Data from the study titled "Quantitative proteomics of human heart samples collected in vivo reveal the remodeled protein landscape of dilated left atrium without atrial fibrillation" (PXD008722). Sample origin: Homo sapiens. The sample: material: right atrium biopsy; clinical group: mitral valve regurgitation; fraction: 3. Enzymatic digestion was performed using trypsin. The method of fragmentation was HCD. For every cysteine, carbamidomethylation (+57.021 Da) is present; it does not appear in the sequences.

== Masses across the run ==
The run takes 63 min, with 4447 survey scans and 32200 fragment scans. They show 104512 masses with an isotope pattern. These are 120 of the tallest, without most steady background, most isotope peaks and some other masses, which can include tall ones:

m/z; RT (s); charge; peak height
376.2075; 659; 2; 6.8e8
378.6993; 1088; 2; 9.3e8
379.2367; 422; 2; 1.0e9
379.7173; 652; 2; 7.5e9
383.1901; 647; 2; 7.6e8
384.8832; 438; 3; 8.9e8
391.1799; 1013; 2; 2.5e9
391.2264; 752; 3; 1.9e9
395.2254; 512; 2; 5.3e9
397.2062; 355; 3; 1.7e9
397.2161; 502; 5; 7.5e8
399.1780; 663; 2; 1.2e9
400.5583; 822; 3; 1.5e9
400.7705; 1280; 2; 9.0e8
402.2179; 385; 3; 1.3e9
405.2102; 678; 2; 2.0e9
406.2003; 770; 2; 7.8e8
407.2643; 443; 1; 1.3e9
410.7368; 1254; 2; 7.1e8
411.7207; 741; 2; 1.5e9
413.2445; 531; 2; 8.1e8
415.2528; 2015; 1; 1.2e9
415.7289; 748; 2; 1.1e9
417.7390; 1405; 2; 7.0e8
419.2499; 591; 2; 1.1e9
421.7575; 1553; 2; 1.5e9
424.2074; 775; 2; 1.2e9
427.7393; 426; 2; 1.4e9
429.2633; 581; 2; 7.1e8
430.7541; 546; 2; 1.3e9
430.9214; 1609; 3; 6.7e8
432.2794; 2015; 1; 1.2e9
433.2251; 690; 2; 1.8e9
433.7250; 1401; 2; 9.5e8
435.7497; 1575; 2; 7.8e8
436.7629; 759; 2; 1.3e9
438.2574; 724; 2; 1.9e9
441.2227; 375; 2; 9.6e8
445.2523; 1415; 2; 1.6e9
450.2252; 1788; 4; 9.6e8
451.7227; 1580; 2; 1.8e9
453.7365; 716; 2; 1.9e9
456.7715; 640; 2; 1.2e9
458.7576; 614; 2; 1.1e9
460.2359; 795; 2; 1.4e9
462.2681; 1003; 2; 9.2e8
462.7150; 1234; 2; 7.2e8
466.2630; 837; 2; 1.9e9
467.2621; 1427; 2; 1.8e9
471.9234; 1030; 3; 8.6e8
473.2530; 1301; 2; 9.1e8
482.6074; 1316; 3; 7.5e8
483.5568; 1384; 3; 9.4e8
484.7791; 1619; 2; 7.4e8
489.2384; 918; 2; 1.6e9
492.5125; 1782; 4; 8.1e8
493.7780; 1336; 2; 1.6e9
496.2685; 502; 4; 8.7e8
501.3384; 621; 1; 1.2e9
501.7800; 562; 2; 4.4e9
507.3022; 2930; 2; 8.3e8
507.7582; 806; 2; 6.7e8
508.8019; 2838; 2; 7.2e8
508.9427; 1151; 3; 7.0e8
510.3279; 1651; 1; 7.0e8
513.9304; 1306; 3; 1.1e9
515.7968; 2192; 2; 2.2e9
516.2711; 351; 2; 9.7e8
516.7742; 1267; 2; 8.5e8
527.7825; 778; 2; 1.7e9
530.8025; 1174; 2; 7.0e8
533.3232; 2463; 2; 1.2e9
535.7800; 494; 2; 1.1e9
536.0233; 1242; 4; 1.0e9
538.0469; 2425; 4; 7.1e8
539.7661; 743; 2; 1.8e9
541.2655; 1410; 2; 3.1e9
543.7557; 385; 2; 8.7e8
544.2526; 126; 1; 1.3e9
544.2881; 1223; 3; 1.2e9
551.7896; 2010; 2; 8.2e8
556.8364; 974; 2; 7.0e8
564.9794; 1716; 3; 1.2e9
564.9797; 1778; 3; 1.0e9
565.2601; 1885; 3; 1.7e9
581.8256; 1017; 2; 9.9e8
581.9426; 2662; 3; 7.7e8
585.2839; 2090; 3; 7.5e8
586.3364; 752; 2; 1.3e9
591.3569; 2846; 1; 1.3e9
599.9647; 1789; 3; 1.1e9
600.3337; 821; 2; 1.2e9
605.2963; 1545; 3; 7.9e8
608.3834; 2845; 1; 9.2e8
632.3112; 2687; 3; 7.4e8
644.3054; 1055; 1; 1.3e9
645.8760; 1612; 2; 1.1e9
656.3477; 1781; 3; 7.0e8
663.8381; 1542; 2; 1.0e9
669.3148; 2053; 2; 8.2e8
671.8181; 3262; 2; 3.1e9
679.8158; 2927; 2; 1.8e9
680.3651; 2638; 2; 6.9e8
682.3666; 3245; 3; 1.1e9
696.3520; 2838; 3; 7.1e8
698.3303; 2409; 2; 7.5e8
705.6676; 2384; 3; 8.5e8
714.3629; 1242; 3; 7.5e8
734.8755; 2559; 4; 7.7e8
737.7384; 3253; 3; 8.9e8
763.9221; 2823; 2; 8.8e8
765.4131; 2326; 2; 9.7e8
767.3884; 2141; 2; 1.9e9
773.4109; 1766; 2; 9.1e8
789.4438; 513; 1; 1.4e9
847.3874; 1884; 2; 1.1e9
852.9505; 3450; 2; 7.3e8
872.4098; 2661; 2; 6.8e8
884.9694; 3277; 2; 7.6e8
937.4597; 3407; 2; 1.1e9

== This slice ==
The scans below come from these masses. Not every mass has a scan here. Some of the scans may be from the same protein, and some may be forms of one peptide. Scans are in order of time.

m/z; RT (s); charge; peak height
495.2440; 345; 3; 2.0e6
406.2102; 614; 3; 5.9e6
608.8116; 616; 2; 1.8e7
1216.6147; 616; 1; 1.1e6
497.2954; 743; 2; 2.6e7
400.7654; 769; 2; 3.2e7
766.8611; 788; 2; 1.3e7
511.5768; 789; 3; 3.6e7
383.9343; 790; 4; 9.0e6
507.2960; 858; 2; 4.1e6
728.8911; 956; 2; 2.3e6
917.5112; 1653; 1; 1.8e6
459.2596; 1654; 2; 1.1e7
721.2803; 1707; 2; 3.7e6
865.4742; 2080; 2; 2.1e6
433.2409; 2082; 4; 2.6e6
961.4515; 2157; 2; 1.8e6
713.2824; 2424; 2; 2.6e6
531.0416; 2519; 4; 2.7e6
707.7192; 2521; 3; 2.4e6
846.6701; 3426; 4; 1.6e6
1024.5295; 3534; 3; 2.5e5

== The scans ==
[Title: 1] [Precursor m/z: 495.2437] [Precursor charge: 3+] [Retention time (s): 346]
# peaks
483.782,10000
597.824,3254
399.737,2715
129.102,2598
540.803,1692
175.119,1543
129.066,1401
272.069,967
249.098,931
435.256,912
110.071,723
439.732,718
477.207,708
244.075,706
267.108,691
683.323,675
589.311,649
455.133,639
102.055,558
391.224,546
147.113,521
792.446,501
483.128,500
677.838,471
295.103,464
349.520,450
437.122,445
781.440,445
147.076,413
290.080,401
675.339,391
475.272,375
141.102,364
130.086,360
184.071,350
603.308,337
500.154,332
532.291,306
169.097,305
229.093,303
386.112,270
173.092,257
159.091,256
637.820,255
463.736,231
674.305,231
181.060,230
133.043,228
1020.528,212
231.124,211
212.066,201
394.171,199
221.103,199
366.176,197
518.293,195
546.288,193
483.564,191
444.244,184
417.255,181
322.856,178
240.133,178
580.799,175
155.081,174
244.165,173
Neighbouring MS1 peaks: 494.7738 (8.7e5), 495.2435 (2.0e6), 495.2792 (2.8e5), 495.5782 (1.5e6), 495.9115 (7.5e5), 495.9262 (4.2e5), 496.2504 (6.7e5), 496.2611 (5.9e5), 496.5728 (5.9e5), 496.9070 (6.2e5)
Best candidate: ECNNPAPQRGGKR, probability 0.99
Protein: Complement component C6 (C6, P13671)
Matched peaks:
- 483.782: y9(2+)
- 597.824: y11(2+)
- 399.737: y7(2+)
- 540.803: y10(2+)
- 175.119: y1
- 272.069: b2-H2O
- 435.256: y8(2+)
- 589.311: y11-NH3(2+)
- 102.055: a1
- 391.224: y7-NH3(2+)
- 677.838: y12(2+)
- 781.440: y7-NH3
- 290.080: b2
- 475.272: y9-NH3(2+)
- 141.102: internal PA-CO
- 500.154: b4-H2O
- 532.291: y10-NH3(2+)
- 169.097: internal PA
- 229.093: internal NN
- 386.112: b3-H2O
- 133.043: imm C(cam)
- 417.255: y4

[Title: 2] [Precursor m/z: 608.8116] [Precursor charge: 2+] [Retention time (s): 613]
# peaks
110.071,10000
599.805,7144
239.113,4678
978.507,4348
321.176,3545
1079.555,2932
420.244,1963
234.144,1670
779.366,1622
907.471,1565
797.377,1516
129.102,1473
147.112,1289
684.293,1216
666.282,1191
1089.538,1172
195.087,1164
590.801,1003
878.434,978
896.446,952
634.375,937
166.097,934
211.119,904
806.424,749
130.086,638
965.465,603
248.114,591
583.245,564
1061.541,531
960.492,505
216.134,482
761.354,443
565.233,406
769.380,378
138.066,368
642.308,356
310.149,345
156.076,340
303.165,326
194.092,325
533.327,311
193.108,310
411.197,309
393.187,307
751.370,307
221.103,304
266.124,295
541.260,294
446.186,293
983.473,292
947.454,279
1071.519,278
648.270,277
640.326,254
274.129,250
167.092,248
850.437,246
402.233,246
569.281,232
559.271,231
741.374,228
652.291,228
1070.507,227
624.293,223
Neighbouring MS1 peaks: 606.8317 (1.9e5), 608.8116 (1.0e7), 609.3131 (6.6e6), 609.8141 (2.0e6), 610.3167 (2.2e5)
Best candidate: HTATGDTIVSSK, probability 0.99
Protein: Ribosome-releasing factor 2, mitochondrial (GFM2, Q969S9)
Matched peaks:
- 110.071: imm H
- 599.805: p-H2O(2+)
- 239.113: b2
- 978.507: y10
- 321.176: y3
- 1079.555: y11
- 420.244: y4
- 234.144: y2
- 779.366: b8-H2O
- 907.471: y9
- 797.377: b8
- 129.102: y1-H2O
- 147.112: y1
- 684.293: b7
- 666.282: b7-H2O
- 878.434: b9-H2O
- 896.446: b9
- 634.375: y6
- 211.119: a2
- 806.424: y8
- 130.086: y1-NH3
- 965.465: b10-H2O
- 583.245: b6
- 1061.541: y11-H2O
- 960.492: y10-H2O
- 216.134: y2-H2O
- 565.233: b6-H2O
- 769.380: a8
- 310.149: b3
- 303.165: y3-H2O
- 533.327: y5
- 411.197: b4
- 393.187: b4-H2O
- 221.103: b2-H2O
- 983.473: b10
- 1071.519: b11 isotope
- 402.233: y4-H2O
- 1070.507: b11

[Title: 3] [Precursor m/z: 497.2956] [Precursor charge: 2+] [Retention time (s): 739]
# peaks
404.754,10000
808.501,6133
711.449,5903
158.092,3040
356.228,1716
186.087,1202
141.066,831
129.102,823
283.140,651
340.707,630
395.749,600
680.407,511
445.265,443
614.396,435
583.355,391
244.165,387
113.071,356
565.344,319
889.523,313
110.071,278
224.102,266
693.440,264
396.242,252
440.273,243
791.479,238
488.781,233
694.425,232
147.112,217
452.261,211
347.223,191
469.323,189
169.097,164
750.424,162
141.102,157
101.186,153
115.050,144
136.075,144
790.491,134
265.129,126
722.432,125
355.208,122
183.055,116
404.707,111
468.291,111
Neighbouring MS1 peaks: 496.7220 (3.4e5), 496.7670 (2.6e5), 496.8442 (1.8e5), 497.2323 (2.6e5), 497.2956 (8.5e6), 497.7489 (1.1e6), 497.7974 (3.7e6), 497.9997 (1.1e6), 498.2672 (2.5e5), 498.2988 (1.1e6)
Best candidate: NAPPTRLPK, probability 0.99
Protein: Peptidyl-glycine alpha-amidating monooxygenase (PAM, P19021)
Matched peaks:
- 404.754: y7(2+)
- 808.501: y7
- 711.449: y6
- 158.092: a2
- 356.228: y6(2+)
- 186.087: b2
- 129.102: y1-H2O
- 283.140: b3
- 395.749: y7-H2O(2+)
- 614.396: y5
- 244.165: y2
- 565.344: internal PPTRL
- 693.440: y6-H2O
- 396.242: y7-NH3(2+)
- 440.273: y8(2+)
- 791.479: y7-NH3
- 488.781: p-NH3(2+)
- 694.425: y6-NH3
- 147.112: y1
- 452.261: internal PPTR
- 347.223: y6-H2O(2+)
- 169.097: internal AP
- 750.424: b7
- 141.102: internal AP-CO
- 790.491: y7-H2O
- 265.129: b3-H2O
- 722.432: a7
- 355.208: internal PTR
- 468.291: internal PTRL

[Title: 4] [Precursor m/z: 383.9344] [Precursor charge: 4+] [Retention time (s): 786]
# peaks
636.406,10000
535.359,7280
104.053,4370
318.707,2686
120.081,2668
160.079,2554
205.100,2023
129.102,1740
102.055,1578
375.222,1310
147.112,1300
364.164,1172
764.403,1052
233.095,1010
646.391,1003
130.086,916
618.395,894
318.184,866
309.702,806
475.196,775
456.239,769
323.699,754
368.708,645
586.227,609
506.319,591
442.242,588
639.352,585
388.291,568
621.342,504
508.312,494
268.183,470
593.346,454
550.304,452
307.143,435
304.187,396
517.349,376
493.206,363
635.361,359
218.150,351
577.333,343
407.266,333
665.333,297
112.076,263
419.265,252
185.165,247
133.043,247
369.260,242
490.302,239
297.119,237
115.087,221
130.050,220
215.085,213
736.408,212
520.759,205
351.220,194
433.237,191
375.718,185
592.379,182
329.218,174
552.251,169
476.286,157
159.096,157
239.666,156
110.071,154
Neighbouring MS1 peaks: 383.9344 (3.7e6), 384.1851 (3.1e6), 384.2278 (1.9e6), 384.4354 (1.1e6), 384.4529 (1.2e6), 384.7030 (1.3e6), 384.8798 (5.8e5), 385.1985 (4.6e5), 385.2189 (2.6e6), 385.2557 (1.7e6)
Best candidate: VLRHEEFEEGCK, probability 0.99
Protein: Isoform 2 of Glyoxalase domain-containing protein 4 (GLOD4, Q9HC38-2) (or a close relative)
Matched peaks:
- 120.081: imm F
- 129.102: y1-H2O
- 102.055: imm E
- 147.112: y1
- 364.164: y3
- 764.403: b6
- 130.086: y1-NH3
- 318.184: b5(2+)
- 475.196: y4-H2O
- 456.239: b7(2+)
- 506.319: b4
- 307.143: y2
- 493.206: y4
- 635.361: b5
- 185.165: a2
- 133.043: imm C(cam)
- 369.260: b3
- 736.408: a6
- 520.759: b8(2+)
- 110.071: imm H

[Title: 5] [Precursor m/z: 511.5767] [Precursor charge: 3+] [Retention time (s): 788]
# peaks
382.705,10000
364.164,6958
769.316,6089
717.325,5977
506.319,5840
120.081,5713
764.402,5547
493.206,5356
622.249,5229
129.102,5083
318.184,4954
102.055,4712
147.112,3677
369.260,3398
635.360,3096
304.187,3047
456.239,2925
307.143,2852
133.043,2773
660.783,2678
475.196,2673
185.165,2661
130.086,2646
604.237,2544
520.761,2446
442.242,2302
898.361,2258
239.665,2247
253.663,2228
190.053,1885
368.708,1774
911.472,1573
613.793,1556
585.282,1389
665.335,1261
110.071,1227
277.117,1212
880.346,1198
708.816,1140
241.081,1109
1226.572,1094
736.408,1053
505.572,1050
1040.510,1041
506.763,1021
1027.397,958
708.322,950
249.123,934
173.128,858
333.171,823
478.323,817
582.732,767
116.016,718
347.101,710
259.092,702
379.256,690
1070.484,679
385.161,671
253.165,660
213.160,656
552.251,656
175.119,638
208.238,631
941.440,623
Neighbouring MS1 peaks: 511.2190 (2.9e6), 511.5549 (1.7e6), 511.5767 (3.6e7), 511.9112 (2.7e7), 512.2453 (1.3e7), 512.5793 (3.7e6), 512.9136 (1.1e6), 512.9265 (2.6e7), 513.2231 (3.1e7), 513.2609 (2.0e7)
The same neutral mass as scan 4, at another charge and at about the same time. The peaks in common include that scan's b5(2+), b6, b7(2+), b8(2+), y1, y2, y3 and y4.
Best candidate: VLRHEEFEEGCK, probability 0.99
Protein: Isoform 2 of Glyoxalase domain-containing protein 4 (GLOD4, Q9HC38-2) (or a close relative)
Matched peaks:
- 382.705: b6(2+)
- 364.164: y3
- 769.316: y6
- 717.325: y11(2+)
- 506.319: b4
- 120.081: imm F
- 764.402: b6
- 493.206: y4
- 622.249: y5
- 129.102: y1-H2O
- 318.184: b5(2+)
- 102.055: imm E
- 147.112: y1
- 369.260: b3
- 635.360: b5
- 456.239: b7(2+)
- 307.143: y2
- 133.043: imm C(cam)
- 660.783: y10(2+)
- 475.196: y4-H2O
- 185.165: a2
- 130.086: y1-NH3
- 604.237: y5-H2O
- 520.761: b8(2+)
- 898.361: y7
- 253.663: b4(2+)
- 911.472: b7
- 613.793: b10(2+)
- 585.282: b9(2+)
- 110.071: imm H
- 277.117: internal EF
- 880.346: y7-H2O
- 708.816: y11-NH3(2+)
- 241.081: internal EE-H2O
- 1226.572: b10
- 736.408: a6
- 505.572: p-H2O(3+)
- 1040.510: b8
- 1027.397: y8
- 708.322: y11-H2O(2+)
- 249.123: internal EF-CO
- 478.323: a4
- 582.732: y9(2+)
- 347.101: internal EGC
- 259.092: internal EE
- 385.161: y6(2+)
- 213.160: b2
- 552.251: internal RHEE

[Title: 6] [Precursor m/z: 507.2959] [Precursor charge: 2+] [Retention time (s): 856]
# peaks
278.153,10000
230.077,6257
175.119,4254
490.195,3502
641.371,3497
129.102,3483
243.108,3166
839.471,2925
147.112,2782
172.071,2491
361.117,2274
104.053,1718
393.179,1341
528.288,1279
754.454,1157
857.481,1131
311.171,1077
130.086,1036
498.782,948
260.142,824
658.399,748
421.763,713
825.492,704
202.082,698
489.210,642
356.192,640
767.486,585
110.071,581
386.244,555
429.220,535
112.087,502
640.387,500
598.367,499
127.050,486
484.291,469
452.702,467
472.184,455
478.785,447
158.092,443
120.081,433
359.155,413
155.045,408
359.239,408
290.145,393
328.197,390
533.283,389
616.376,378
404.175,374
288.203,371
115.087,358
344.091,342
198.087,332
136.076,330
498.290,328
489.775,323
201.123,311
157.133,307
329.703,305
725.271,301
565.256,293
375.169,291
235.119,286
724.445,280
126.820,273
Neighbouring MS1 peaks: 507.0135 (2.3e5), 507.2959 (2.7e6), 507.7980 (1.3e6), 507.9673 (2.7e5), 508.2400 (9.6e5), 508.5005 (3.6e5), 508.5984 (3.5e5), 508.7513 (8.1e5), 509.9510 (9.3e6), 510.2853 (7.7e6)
Best candidate: GNAILVRDR, probability 0.99
Protein: Peptidyl-glycine alpha-amidating monooxygenase (PAM, P19021)
Matched peaks:
- 175.119: y1
- 641.371: y5-NH3
- 243.108: b3
- 839.471: b8
- 172.071: b2
- 528.288: y4-NH3
- 754.454: y6-NH3
- 498.782: p-NH3(2+)
- 658.399: y5
- 421.763: y7(2+)
- 825.492: y7-NH3
- 356.192: b4
- 386.244: y6(2+)
- 429.220: y3-NH3
- 112.087: imm R-NH3
- 640.387: y5-H2O
- 484.291: internal LVRD
- 478.785: y8(2+)
- 158.092: y1-NH3
- 155.045: b2-NH3
- 290.145: y2
- 328.197: a4
- 498.290: p-H2O(2+)
- 329.703: y5(2+)
- 724.445: b7

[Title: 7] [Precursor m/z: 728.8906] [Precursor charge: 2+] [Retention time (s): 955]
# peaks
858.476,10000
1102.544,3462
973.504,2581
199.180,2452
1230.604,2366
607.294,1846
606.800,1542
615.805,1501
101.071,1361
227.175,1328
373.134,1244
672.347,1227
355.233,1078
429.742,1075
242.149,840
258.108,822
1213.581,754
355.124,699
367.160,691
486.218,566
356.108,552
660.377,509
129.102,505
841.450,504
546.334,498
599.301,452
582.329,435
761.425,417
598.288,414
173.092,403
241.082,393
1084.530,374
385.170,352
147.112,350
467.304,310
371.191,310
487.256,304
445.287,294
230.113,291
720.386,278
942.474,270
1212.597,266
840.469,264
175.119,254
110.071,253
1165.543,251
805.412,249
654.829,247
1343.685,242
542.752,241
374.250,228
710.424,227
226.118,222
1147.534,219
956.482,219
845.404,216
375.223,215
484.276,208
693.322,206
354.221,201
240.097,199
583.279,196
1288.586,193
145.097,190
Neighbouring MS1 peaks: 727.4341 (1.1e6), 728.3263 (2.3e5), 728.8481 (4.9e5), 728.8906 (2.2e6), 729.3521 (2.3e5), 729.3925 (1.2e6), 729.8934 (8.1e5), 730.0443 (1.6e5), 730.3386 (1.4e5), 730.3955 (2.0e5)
Best candidate: ILQEDPTNTAARK, probability 0.99
Protein: ER membrane protein complex subunit 2 (EMC2, Q15006)
Matched peaks:
- 858.476: y8
- 1102.544: y10
- 973.504: y9
- 199.180: a2
- 1230.604: y11
- 607.294: y11-NH3(2+)
- 606.800: y11-H2O(2+)
- 615.805: y11(2+)
- 101.071: imm Q
- 227.175: b2
- 373.134: internal QED
- 672.347: y12(2+)
- 355.233: b3
- 429.742: y8(2+)
- 242.149: internal LQ
- 258.108: internal QE
- 1213.581: y11-NH3
- 355.124: internal QED-H2O
- 486.218: internal LQED
- 660.377: y6
- 129.102: y1-H2O
- 841.450: y8-NH3
- 546.334: y5
- 599.301: b5
- 761.425: y7
- 173.092: internal TA
- 1084.530: y10-H2O
- 147.112: y1
- 371.191: internal LQE
- 487.256: y9(2+)
- 445.287: y4
- 230.113: internal QE-CO
- 1212.597: y11-H2O
- 840.469: y8-H2O
- 1343.685: y12
- 374.250: y3
- 956.482: y9-NH3
- 484.276: b4
- 240.097: internal QE-H2O
- 145.097: internal TA-CO

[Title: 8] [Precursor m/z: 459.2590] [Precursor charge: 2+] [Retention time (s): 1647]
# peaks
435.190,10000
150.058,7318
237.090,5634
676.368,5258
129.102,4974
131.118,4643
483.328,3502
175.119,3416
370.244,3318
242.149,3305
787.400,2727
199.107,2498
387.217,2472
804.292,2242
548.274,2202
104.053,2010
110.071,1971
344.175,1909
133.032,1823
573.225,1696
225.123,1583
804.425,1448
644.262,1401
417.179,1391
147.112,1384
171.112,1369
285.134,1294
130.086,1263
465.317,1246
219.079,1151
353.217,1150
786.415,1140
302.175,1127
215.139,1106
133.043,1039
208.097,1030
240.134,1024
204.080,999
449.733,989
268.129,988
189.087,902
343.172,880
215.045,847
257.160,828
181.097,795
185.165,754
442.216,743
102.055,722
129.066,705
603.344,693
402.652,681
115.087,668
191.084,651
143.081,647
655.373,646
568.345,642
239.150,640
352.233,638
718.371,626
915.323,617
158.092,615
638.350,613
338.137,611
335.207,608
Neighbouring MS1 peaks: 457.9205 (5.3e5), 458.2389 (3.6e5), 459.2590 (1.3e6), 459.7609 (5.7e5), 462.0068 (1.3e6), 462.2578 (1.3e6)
Best candidate: LQKLPTSM, probability 0.99
Protein: COX assembly mitochondrial protein homolog (CMC1, Q7Z7K0)
Matched peaks:
- 435.190: y4
- 150.058: y1
- 237.090: y2
- 676.368: y6
- 483.328: b4
- 370.244: b3
- 242.149: b2
- 787.400: y7-NH3
- 199.107: internal PT
- 548.274: y5
- 104.053: imm M
- 225.123: b2-NH3
- 804.425: y7
- 417.179: y4-H2O
- 171.112: internal PT-CO
- 465.317: b4-H2O
- 219.079: y2-H2O
- 353.217: b3-NH3
- 786.415: y7-H2O
- 189.087: internal TS
- 257.160: internal QK
- 181.097: internal PT-H2O
- 352.233: b3-H2O
- 338.137: y3

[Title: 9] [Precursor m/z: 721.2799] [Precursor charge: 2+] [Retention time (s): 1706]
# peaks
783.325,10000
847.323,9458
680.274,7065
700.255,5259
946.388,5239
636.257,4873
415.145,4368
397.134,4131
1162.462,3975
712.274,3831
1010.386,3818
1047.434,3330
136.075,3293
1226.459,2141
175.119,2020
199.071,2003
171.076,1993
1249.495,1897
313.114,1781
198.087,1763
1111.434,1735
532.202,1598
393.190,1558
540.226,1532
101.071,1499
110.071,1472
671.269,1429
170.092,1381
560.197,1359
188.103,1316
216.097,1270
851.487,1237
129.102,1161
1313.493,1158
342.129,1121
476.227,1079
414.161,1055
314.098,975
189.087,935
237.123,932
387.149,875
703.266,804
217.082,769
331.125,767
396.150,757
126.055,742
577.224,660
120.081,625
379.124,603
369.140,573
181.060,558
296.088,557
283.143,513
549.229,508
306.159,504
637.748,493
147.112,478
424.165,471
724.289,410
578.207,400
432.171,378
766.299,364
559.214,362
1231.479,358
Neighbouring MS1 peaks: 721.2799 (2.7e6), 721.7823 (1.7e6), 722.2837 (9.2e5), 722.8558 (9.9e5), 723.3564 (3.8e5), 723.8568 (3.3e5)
Best candidate: QSDTYFCM[+15.9949]SMR, probability 0.98
Protein: Peptidyl-glycine alpha-amidating monooxygenase (PAM, P19021)
Matched peaks:
- 783.325: y6-CH4SO
- 847.323: y6
- 700.255: y5
- 946.388: y7-CH4SO
- 636.257: y5-CH4SO
- 415.145: b4-NH3
- 1162.462: y9-CH4SO
- 712.274: p-H2O(2+)
- 1010.386: y7
- 1047.434: y8-CH4SO
- 136.075: imm Y
- 1226.459: y9
- 175.119: y1
- 199.071: b2-NH3
- 1249.495: y10-CH4SO
- 313.114: b3-H2O
- 198.087: b2-H2O
- 1111.434: y8
- 393.190: y3
- 540.226: y4
- 101.071: a1
- 188.103: a2
- 216.097: b2
- 1313.493: y10
- 476.227: y4-CH4SO
- 414.161: b4-H2O
- 314.098: b3-NH3
- 189.087: internal DT-CO
- 217.082: internal DT
- 331.125: b3
- 577.224: b5-H2O
- 120.081: imm F
- 306.159: y2
- 424.165: y6(2+)
- 724.289: b6-H2O
- 578.207: b5-NH3
- 432.171: b4

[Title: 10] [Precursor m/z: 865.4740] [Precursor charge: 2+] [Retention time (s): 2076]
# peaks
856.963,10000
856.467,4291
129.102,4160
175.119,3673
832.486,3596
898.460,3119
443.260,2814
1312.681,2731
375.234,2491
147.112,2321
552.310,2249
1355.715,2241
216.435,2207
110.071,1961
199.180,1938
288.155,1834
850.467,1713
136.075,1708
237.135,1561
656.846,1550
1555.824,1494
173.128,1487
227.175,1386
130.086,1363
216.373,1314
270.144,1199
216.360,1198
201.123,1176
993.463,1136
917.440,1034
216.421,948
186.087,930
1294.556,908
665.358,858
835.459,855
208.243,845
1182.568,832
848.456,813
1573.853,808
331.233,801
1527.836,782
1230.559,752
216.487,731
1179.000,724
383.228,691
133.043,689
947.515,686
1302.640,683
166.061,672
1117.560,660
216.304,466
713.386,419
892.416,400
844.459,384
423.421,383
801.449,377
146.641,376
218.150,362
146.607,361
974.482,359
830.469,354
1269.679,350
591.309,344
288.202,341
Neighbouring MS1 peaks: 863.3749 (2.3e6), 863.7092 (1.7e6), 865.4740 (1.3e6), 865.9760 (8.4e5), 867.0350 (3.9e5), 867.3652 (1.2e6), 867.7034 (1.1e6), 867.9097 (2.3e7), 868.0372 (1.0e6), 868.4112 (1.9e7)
Best candidate: SLSLPERDKISESLR, probability 0.99
Protein: Utrophin (UTRN, P46939)
Matched peaks:
- 856.963: p-NH3(2+)
- 856.467: p-H2O(2+)
- 175.119: y1
- 832.486: y7
- 898.460: b8
- 1312.681: y11-NH3
- 375.234: y3
- 552.310: y9(2+)
- 1355.715: b12
- 288.155: b3
- 656.846: y11-NH3(2+)
- 1555.824: b14
- 173.128: a2
- 270.144: b3-H2O
- 201.123: b2
- 665.358: y11(2+)
- 1527.836: a14
- 383.228: b4-H2O
- 947.515: y8
- 713.386: y12-NH3(2+)
- 591.309: y5
- 288.202: y2

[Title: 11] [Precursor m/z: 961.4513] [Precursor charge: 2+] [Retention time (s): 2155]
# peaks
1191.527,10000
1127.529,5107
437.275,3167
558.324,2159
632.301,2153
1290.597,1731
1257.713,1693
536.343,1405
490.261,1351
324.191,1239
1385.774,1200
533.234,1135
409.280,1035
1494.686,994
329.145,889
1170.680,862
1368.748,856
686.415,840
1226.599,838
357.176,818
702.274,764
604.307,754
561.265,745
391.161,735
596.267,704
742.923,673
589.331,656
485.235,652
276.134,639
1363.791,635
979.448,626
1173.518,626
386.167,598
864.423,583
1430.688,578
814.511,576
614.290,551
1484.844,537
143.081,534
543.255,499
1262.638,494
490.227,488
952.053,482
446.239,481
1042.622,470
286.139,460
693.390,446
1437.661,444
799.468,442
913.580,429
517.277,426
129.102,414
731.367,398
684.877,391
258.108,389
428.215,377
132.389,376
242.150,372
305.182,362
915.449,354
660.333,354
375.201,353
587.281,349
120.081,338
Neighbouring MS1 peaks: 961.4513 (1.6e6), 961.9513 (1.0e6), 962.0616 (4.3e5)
Best candidate: AAVDAGFVPN[+0.9840]DM[+15.9949]QVGQTGK, probability 0.98
Protein: Electron transfer flavoprotein subunit alpha, mitochondrial (ETFA, P13804)
Matched peaks:
- 1191.527: y11
- 1127.529: y11-CH4SO
- 632.301: b7
- 1290.597: y12
- 490.261: y5
- 1494.686: y14
- 1226.599: y12-CH4SO
- 357.176: b4
- 702.274: internal PN[+0.9840]DM[+15.9949]QV
- 604.307: a7
- 391.161: internal DAGF
- 596.267: y11(2+)
- 589.331: y6
- 485.235: b6
- 276.134: internal AGF
- 979.448: y9
- 1173.518: y11-H2O
- 864.423: y8
- 1430.688: y14-CH4SO
- 614.290: b7-H2O
- 143.081: b2
- 490.227: y9(2+)
- 286.139: internal AVD
- 1437.661: y13
- 129.102: y1-H2O
- 731.367: b8
- 428.215: b5
- 242.150: b3
- 305.182: y3
- 915.449: y9-CH4SO
- 375.201: internal AGFV
- 120.081: imm F

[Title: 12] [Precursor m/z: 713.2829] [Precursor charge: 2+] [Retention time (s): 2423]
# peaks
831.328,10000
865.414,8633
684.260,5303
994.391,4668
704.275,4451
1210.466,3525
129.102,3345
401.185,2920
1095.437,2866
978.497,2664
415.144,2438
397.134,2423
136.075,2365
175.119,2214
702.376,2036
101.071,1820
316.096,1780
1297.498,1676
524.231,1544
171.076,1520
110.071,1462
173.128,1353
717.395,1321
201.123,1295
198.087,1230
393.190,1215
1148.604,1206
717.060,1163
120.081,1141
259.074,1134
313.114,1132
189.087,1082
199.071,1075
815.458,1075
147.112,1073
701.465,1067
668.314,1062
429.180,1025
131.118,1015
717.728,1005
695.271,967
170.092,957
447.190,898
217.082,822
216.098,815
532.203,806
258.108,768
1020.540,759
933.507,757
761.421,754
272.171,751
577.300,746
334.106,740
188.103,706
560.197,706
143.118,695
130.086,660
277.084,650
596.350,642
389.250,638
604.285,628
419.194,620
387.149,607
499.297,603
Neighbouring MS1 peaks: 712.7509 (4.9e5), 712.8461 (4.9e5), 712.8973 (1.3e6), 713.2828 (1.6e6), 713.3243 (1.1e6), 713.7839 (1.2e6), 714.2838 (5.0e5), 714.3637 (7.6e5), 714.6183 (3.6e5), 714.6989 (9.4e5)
Relative to scan 9, this peptide measures about 15.99 Da lighter. Recurring here: that scan's b2, y1 and y3. Shifted by that mass: scan 9's y4 to 524.231, y5 to 684.260, y6 to 831.328, y7 to 994.391, y8 to 1095.437.
Best candidate: QSDTYFCMSMR, probability 0.99
Protein: Peptidyl-glycine alpha-amidating monooxygenase (PAM, P19021)
Matched peaks:
- 831.328: y6
- 684.260: y5
- 994.391: y7
- 704.275: p-H2O(2+)
- 1210.466: y9
- 1095.437: y8
- 415.144: b4-NH3
- 136.075: imm Y
- 175.119: y1
- 101.071: a1
- 1297.498: y10
- 524.231: y4
- 198.087: b2-H2O
- 393.190: y3
- 120.081: imm F
- 313.114: b3-H2O
- 189.087: internal DT-CO
- 199.071: b2-NH3
- 217.082: internal DT
- 216.098: b2
- 188.103: a2

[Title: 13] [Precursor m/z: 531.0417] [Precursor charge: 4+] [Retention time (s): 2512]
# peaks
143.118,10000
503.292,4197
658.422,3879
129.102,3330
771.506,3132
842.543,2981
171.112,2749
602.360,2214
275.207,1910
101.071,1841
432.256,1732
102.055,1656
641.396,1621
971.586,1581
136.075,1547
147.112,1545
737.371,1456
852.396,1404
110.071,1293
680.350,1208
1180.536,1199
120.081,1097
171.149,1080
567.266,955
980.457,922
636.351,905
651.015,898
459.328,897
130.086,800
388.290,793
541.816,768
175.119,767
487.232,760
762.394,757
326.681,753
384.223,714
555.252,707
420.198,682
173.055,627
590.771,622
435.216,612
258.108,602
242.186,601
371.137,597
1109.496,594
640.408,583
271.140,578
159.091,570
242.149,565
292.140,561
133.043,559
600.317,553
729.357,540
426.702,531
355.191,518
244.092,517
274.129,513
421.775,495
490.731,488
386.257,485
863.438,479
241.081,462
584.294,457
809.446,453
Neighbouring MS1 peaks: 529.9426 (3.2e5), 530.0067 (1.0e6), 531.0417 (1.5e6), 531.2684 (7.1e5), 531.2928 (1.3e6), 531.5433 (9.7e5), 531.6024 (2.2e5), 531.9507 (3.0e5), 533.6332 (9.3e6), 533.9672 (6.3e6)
Best candidate: AVGPHQFLGDQEAIQAAIKK, probability 0.99
Protein: Bisphosphoglycerate mutase (BPGM, P07738)
Matched peaks:
- 143.118: a2
- 658.422: y6
- 129.102: y1-H2O
- 771.506: y7
- 842.543: y8
- 171.112: b2
- 275.207: y2
- 101.071: imm Q
- 102.055: imm E
- 641.396: y6-NH3
- 971.586: y9
- 147.112: y1
- 737.371: b7
- 110.071: imm H
- 680.350: internal PHQFLG
- 120.081: imm F
- 567.266: b11-NH3(2+)
- 636.351: y12(2+)
- 651.015: y18(3+)
- 459.328: y4
- 130.086: y1-NH3
- 388.290: y3
- 541.816: y10-NH3(2+)
- 384.223: internal AIQA
- 420.198: internal GPHQ
- 173.055: internal GD
- 258.108: internal QE
- 242.186: internal IK
- 271.140: internal QAA
- 242.149: internal IQ
- 292.140: internal GPH
- 244.092: internal DQ
- 421.775: y8(2+)
- 386.257: y7(2+)

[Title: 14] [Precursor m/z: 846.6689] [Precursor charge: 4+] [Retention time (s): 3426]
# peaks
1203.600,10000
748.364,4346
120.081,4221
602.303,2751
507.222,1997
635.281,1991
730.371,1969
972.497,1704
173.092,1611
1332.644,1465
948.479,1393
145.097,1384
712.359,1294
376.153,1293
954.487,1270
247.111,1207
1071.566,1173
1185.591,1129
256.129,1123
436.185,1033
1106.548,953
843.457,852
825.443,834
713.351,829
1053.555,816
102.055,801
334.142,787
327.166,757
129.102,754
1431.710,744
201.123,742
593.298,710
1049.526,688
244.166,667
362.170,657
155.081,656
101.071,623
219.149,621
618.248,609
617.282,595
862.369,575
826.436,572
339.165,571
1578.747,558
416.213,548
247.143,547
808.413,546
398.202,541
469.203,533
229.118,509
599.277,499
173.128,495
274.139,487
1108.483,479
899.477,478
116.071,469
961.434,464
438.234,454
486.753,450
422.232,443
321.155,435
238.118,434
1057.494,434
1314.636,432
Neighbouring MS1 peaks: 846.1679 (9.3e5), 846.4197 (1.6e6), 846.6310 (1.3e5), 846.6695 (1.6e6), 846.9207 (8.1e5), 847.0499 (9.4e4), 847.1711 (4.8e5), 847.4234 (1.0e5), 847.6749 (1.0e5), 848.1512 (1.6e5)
Best candidate: unidentified

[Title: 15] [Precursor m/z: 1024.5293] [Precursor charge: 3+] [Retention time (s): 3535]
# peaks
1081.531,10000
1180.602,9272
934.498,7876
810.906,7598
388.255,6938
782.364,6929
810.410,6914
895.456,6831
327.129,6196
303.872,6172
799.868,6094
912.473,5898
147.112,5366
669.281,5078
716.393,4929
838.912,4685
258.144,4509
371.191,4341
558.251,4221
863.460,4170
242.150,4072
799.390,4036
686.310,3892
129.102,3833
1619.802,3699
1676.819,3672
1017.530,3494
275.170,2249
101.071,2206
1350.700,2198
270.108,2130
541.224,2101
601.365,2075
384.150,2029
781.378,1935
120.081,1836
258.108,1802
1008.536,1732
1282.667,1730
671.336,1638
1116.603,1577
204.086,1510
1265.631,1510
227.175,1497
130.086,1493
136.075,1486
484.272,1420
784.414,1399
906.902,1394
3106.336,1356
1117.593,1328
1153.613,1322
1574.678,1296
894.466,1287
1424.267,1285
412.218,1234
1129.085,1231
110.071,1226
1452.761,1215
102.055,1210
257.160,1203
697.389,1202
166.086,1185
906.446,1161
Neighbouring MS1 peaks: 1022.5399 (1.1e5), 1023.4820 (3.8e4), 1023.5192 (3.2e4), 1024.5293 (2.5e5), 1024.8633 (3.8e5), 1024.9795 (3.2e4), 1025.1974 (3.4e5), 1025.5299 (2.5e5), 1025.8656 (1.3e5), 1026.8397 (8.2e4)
Best candidate: QISDNQILLQELGPGDGIVM[+15.9949]AFDNVLQK, probability 0.99
Protein: Utrophin (UTRN, P46939)
Matched peaks:
- 1081.531: y9
- 1180.602: y10
- 934.498: y8
- 810.906: y15(2+) isotope
- 388.255: y3
- 782.364: b7-NH3
- 810.410: y15(2+)
- 895.456: y17(2+)
- 327.129: internal GPGD
- 912.473: b8
- 147.112: y1
- 669.281: b6-NH3
- 716.393: y6
- 838.912: y16(2+)
- 258.144: y2-NH3
- 371.191: internal LQE
- 558.251: b5
- 863.460: y7
- 242.150: b2
- 799.390: b7
- 686.310: b6
- 129.102: y1-H2O
- 1619.802: y15
- 1676.819: y16
- 1017.530: y9-CH4SO
- 275.170: y2
- 101.071: a1
- 1350.700: y12
- 270.108: internal PGD
- 541.224: b5-NH3
- 601.365: y5
- 781.378: b7-H2O
- 120.081: imm F
- 258.108: internal QE
- 1008.536: b9-NH3
- 1282.667: b11
- 1116.603: y10-CH4SO
- 1265.631: b11-NH3
- 227.175: internal IL
- 130.086: y1-NH3
- 484.272: internal LLQE
- 1153.613: b10
- 894.466: b8-H2O
- 1452.761: b13
- 102.055: imm E
- 257.160: y2-H2O

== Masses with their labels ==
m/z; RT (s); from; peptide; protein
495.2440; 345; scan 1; ECNNPAPQRGGKR; C6
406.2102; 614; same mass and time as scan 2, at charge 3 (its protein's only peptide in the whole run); HTATGDTIVSSK; GFM2 (rests on one peptide)
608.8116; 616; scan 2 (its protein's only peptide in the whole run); HTATGDTIVSSK; GFM2 (rests on one peptide)
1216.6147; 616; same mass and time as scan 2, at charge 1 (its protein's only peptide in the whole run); HTATGDTIVSSK; GFM2 (rests on one peptide)
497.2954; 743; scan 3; NAPPTRLPK; PAM
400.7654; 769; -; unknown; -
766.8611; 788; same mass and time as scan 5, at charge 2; VLRHEEFEEGCK; GLOD4 (or a close relative)
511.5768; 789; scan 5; VLRHEEFEEGCK; GLOD4 (or a close relative)
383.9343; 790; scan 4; VLRHEEFEEGCK; GLOD4 (or a close relative)
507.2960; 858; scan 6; GNAILVRDR; PAM
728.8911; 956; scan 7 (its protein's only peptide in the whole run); ILQEDPTNTAARK; EMC2 (rests on one peptide)
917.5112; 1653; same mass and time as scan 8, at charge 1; LQKLPTSM; CMC1
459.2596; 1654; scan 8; LQKLPTSM; CMC1
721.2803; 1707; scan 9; QSDTYFCM[+15.9949]SMR; PAM
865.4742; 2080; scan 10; SLSLPERDKISESLR; UTRN
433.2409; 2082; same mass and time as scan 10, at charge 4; SLSLPERDKISESLR; UTRN
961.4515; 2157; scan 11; AAVDAGFVPN[+0.9840]DM[+15.9949]QVGQTGK; ETFA
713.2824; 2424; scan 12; QSDTYFCMSMR; PAM
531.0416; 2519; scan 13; AVGPHQFLGDQEAIQAAIKK; BPGM
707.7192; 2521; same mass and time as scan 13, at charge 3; AVGPHQFLGDQEAIQAAIKK; BPGM
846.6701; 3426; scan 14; unknown; -
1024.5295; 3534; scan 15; QISDNQILLQELGPGDGIVM[+15.9949]AFDNVLQK; UTRN

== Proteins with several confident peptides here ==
- Scans 3, 6, 9 and 12: 3 peptides of Peptidyl-glycine alpha-amidating monooxygenase (PAM, P19021). These scans cover residues 70-80, 139-147 and 449-457 of its 973 residues.
- Scans 10 and 15: 2 peptides of Utrophin (UTRN, P46939). These scans cover residues 2151-2165 and 2373-2400 of its 3433 residues.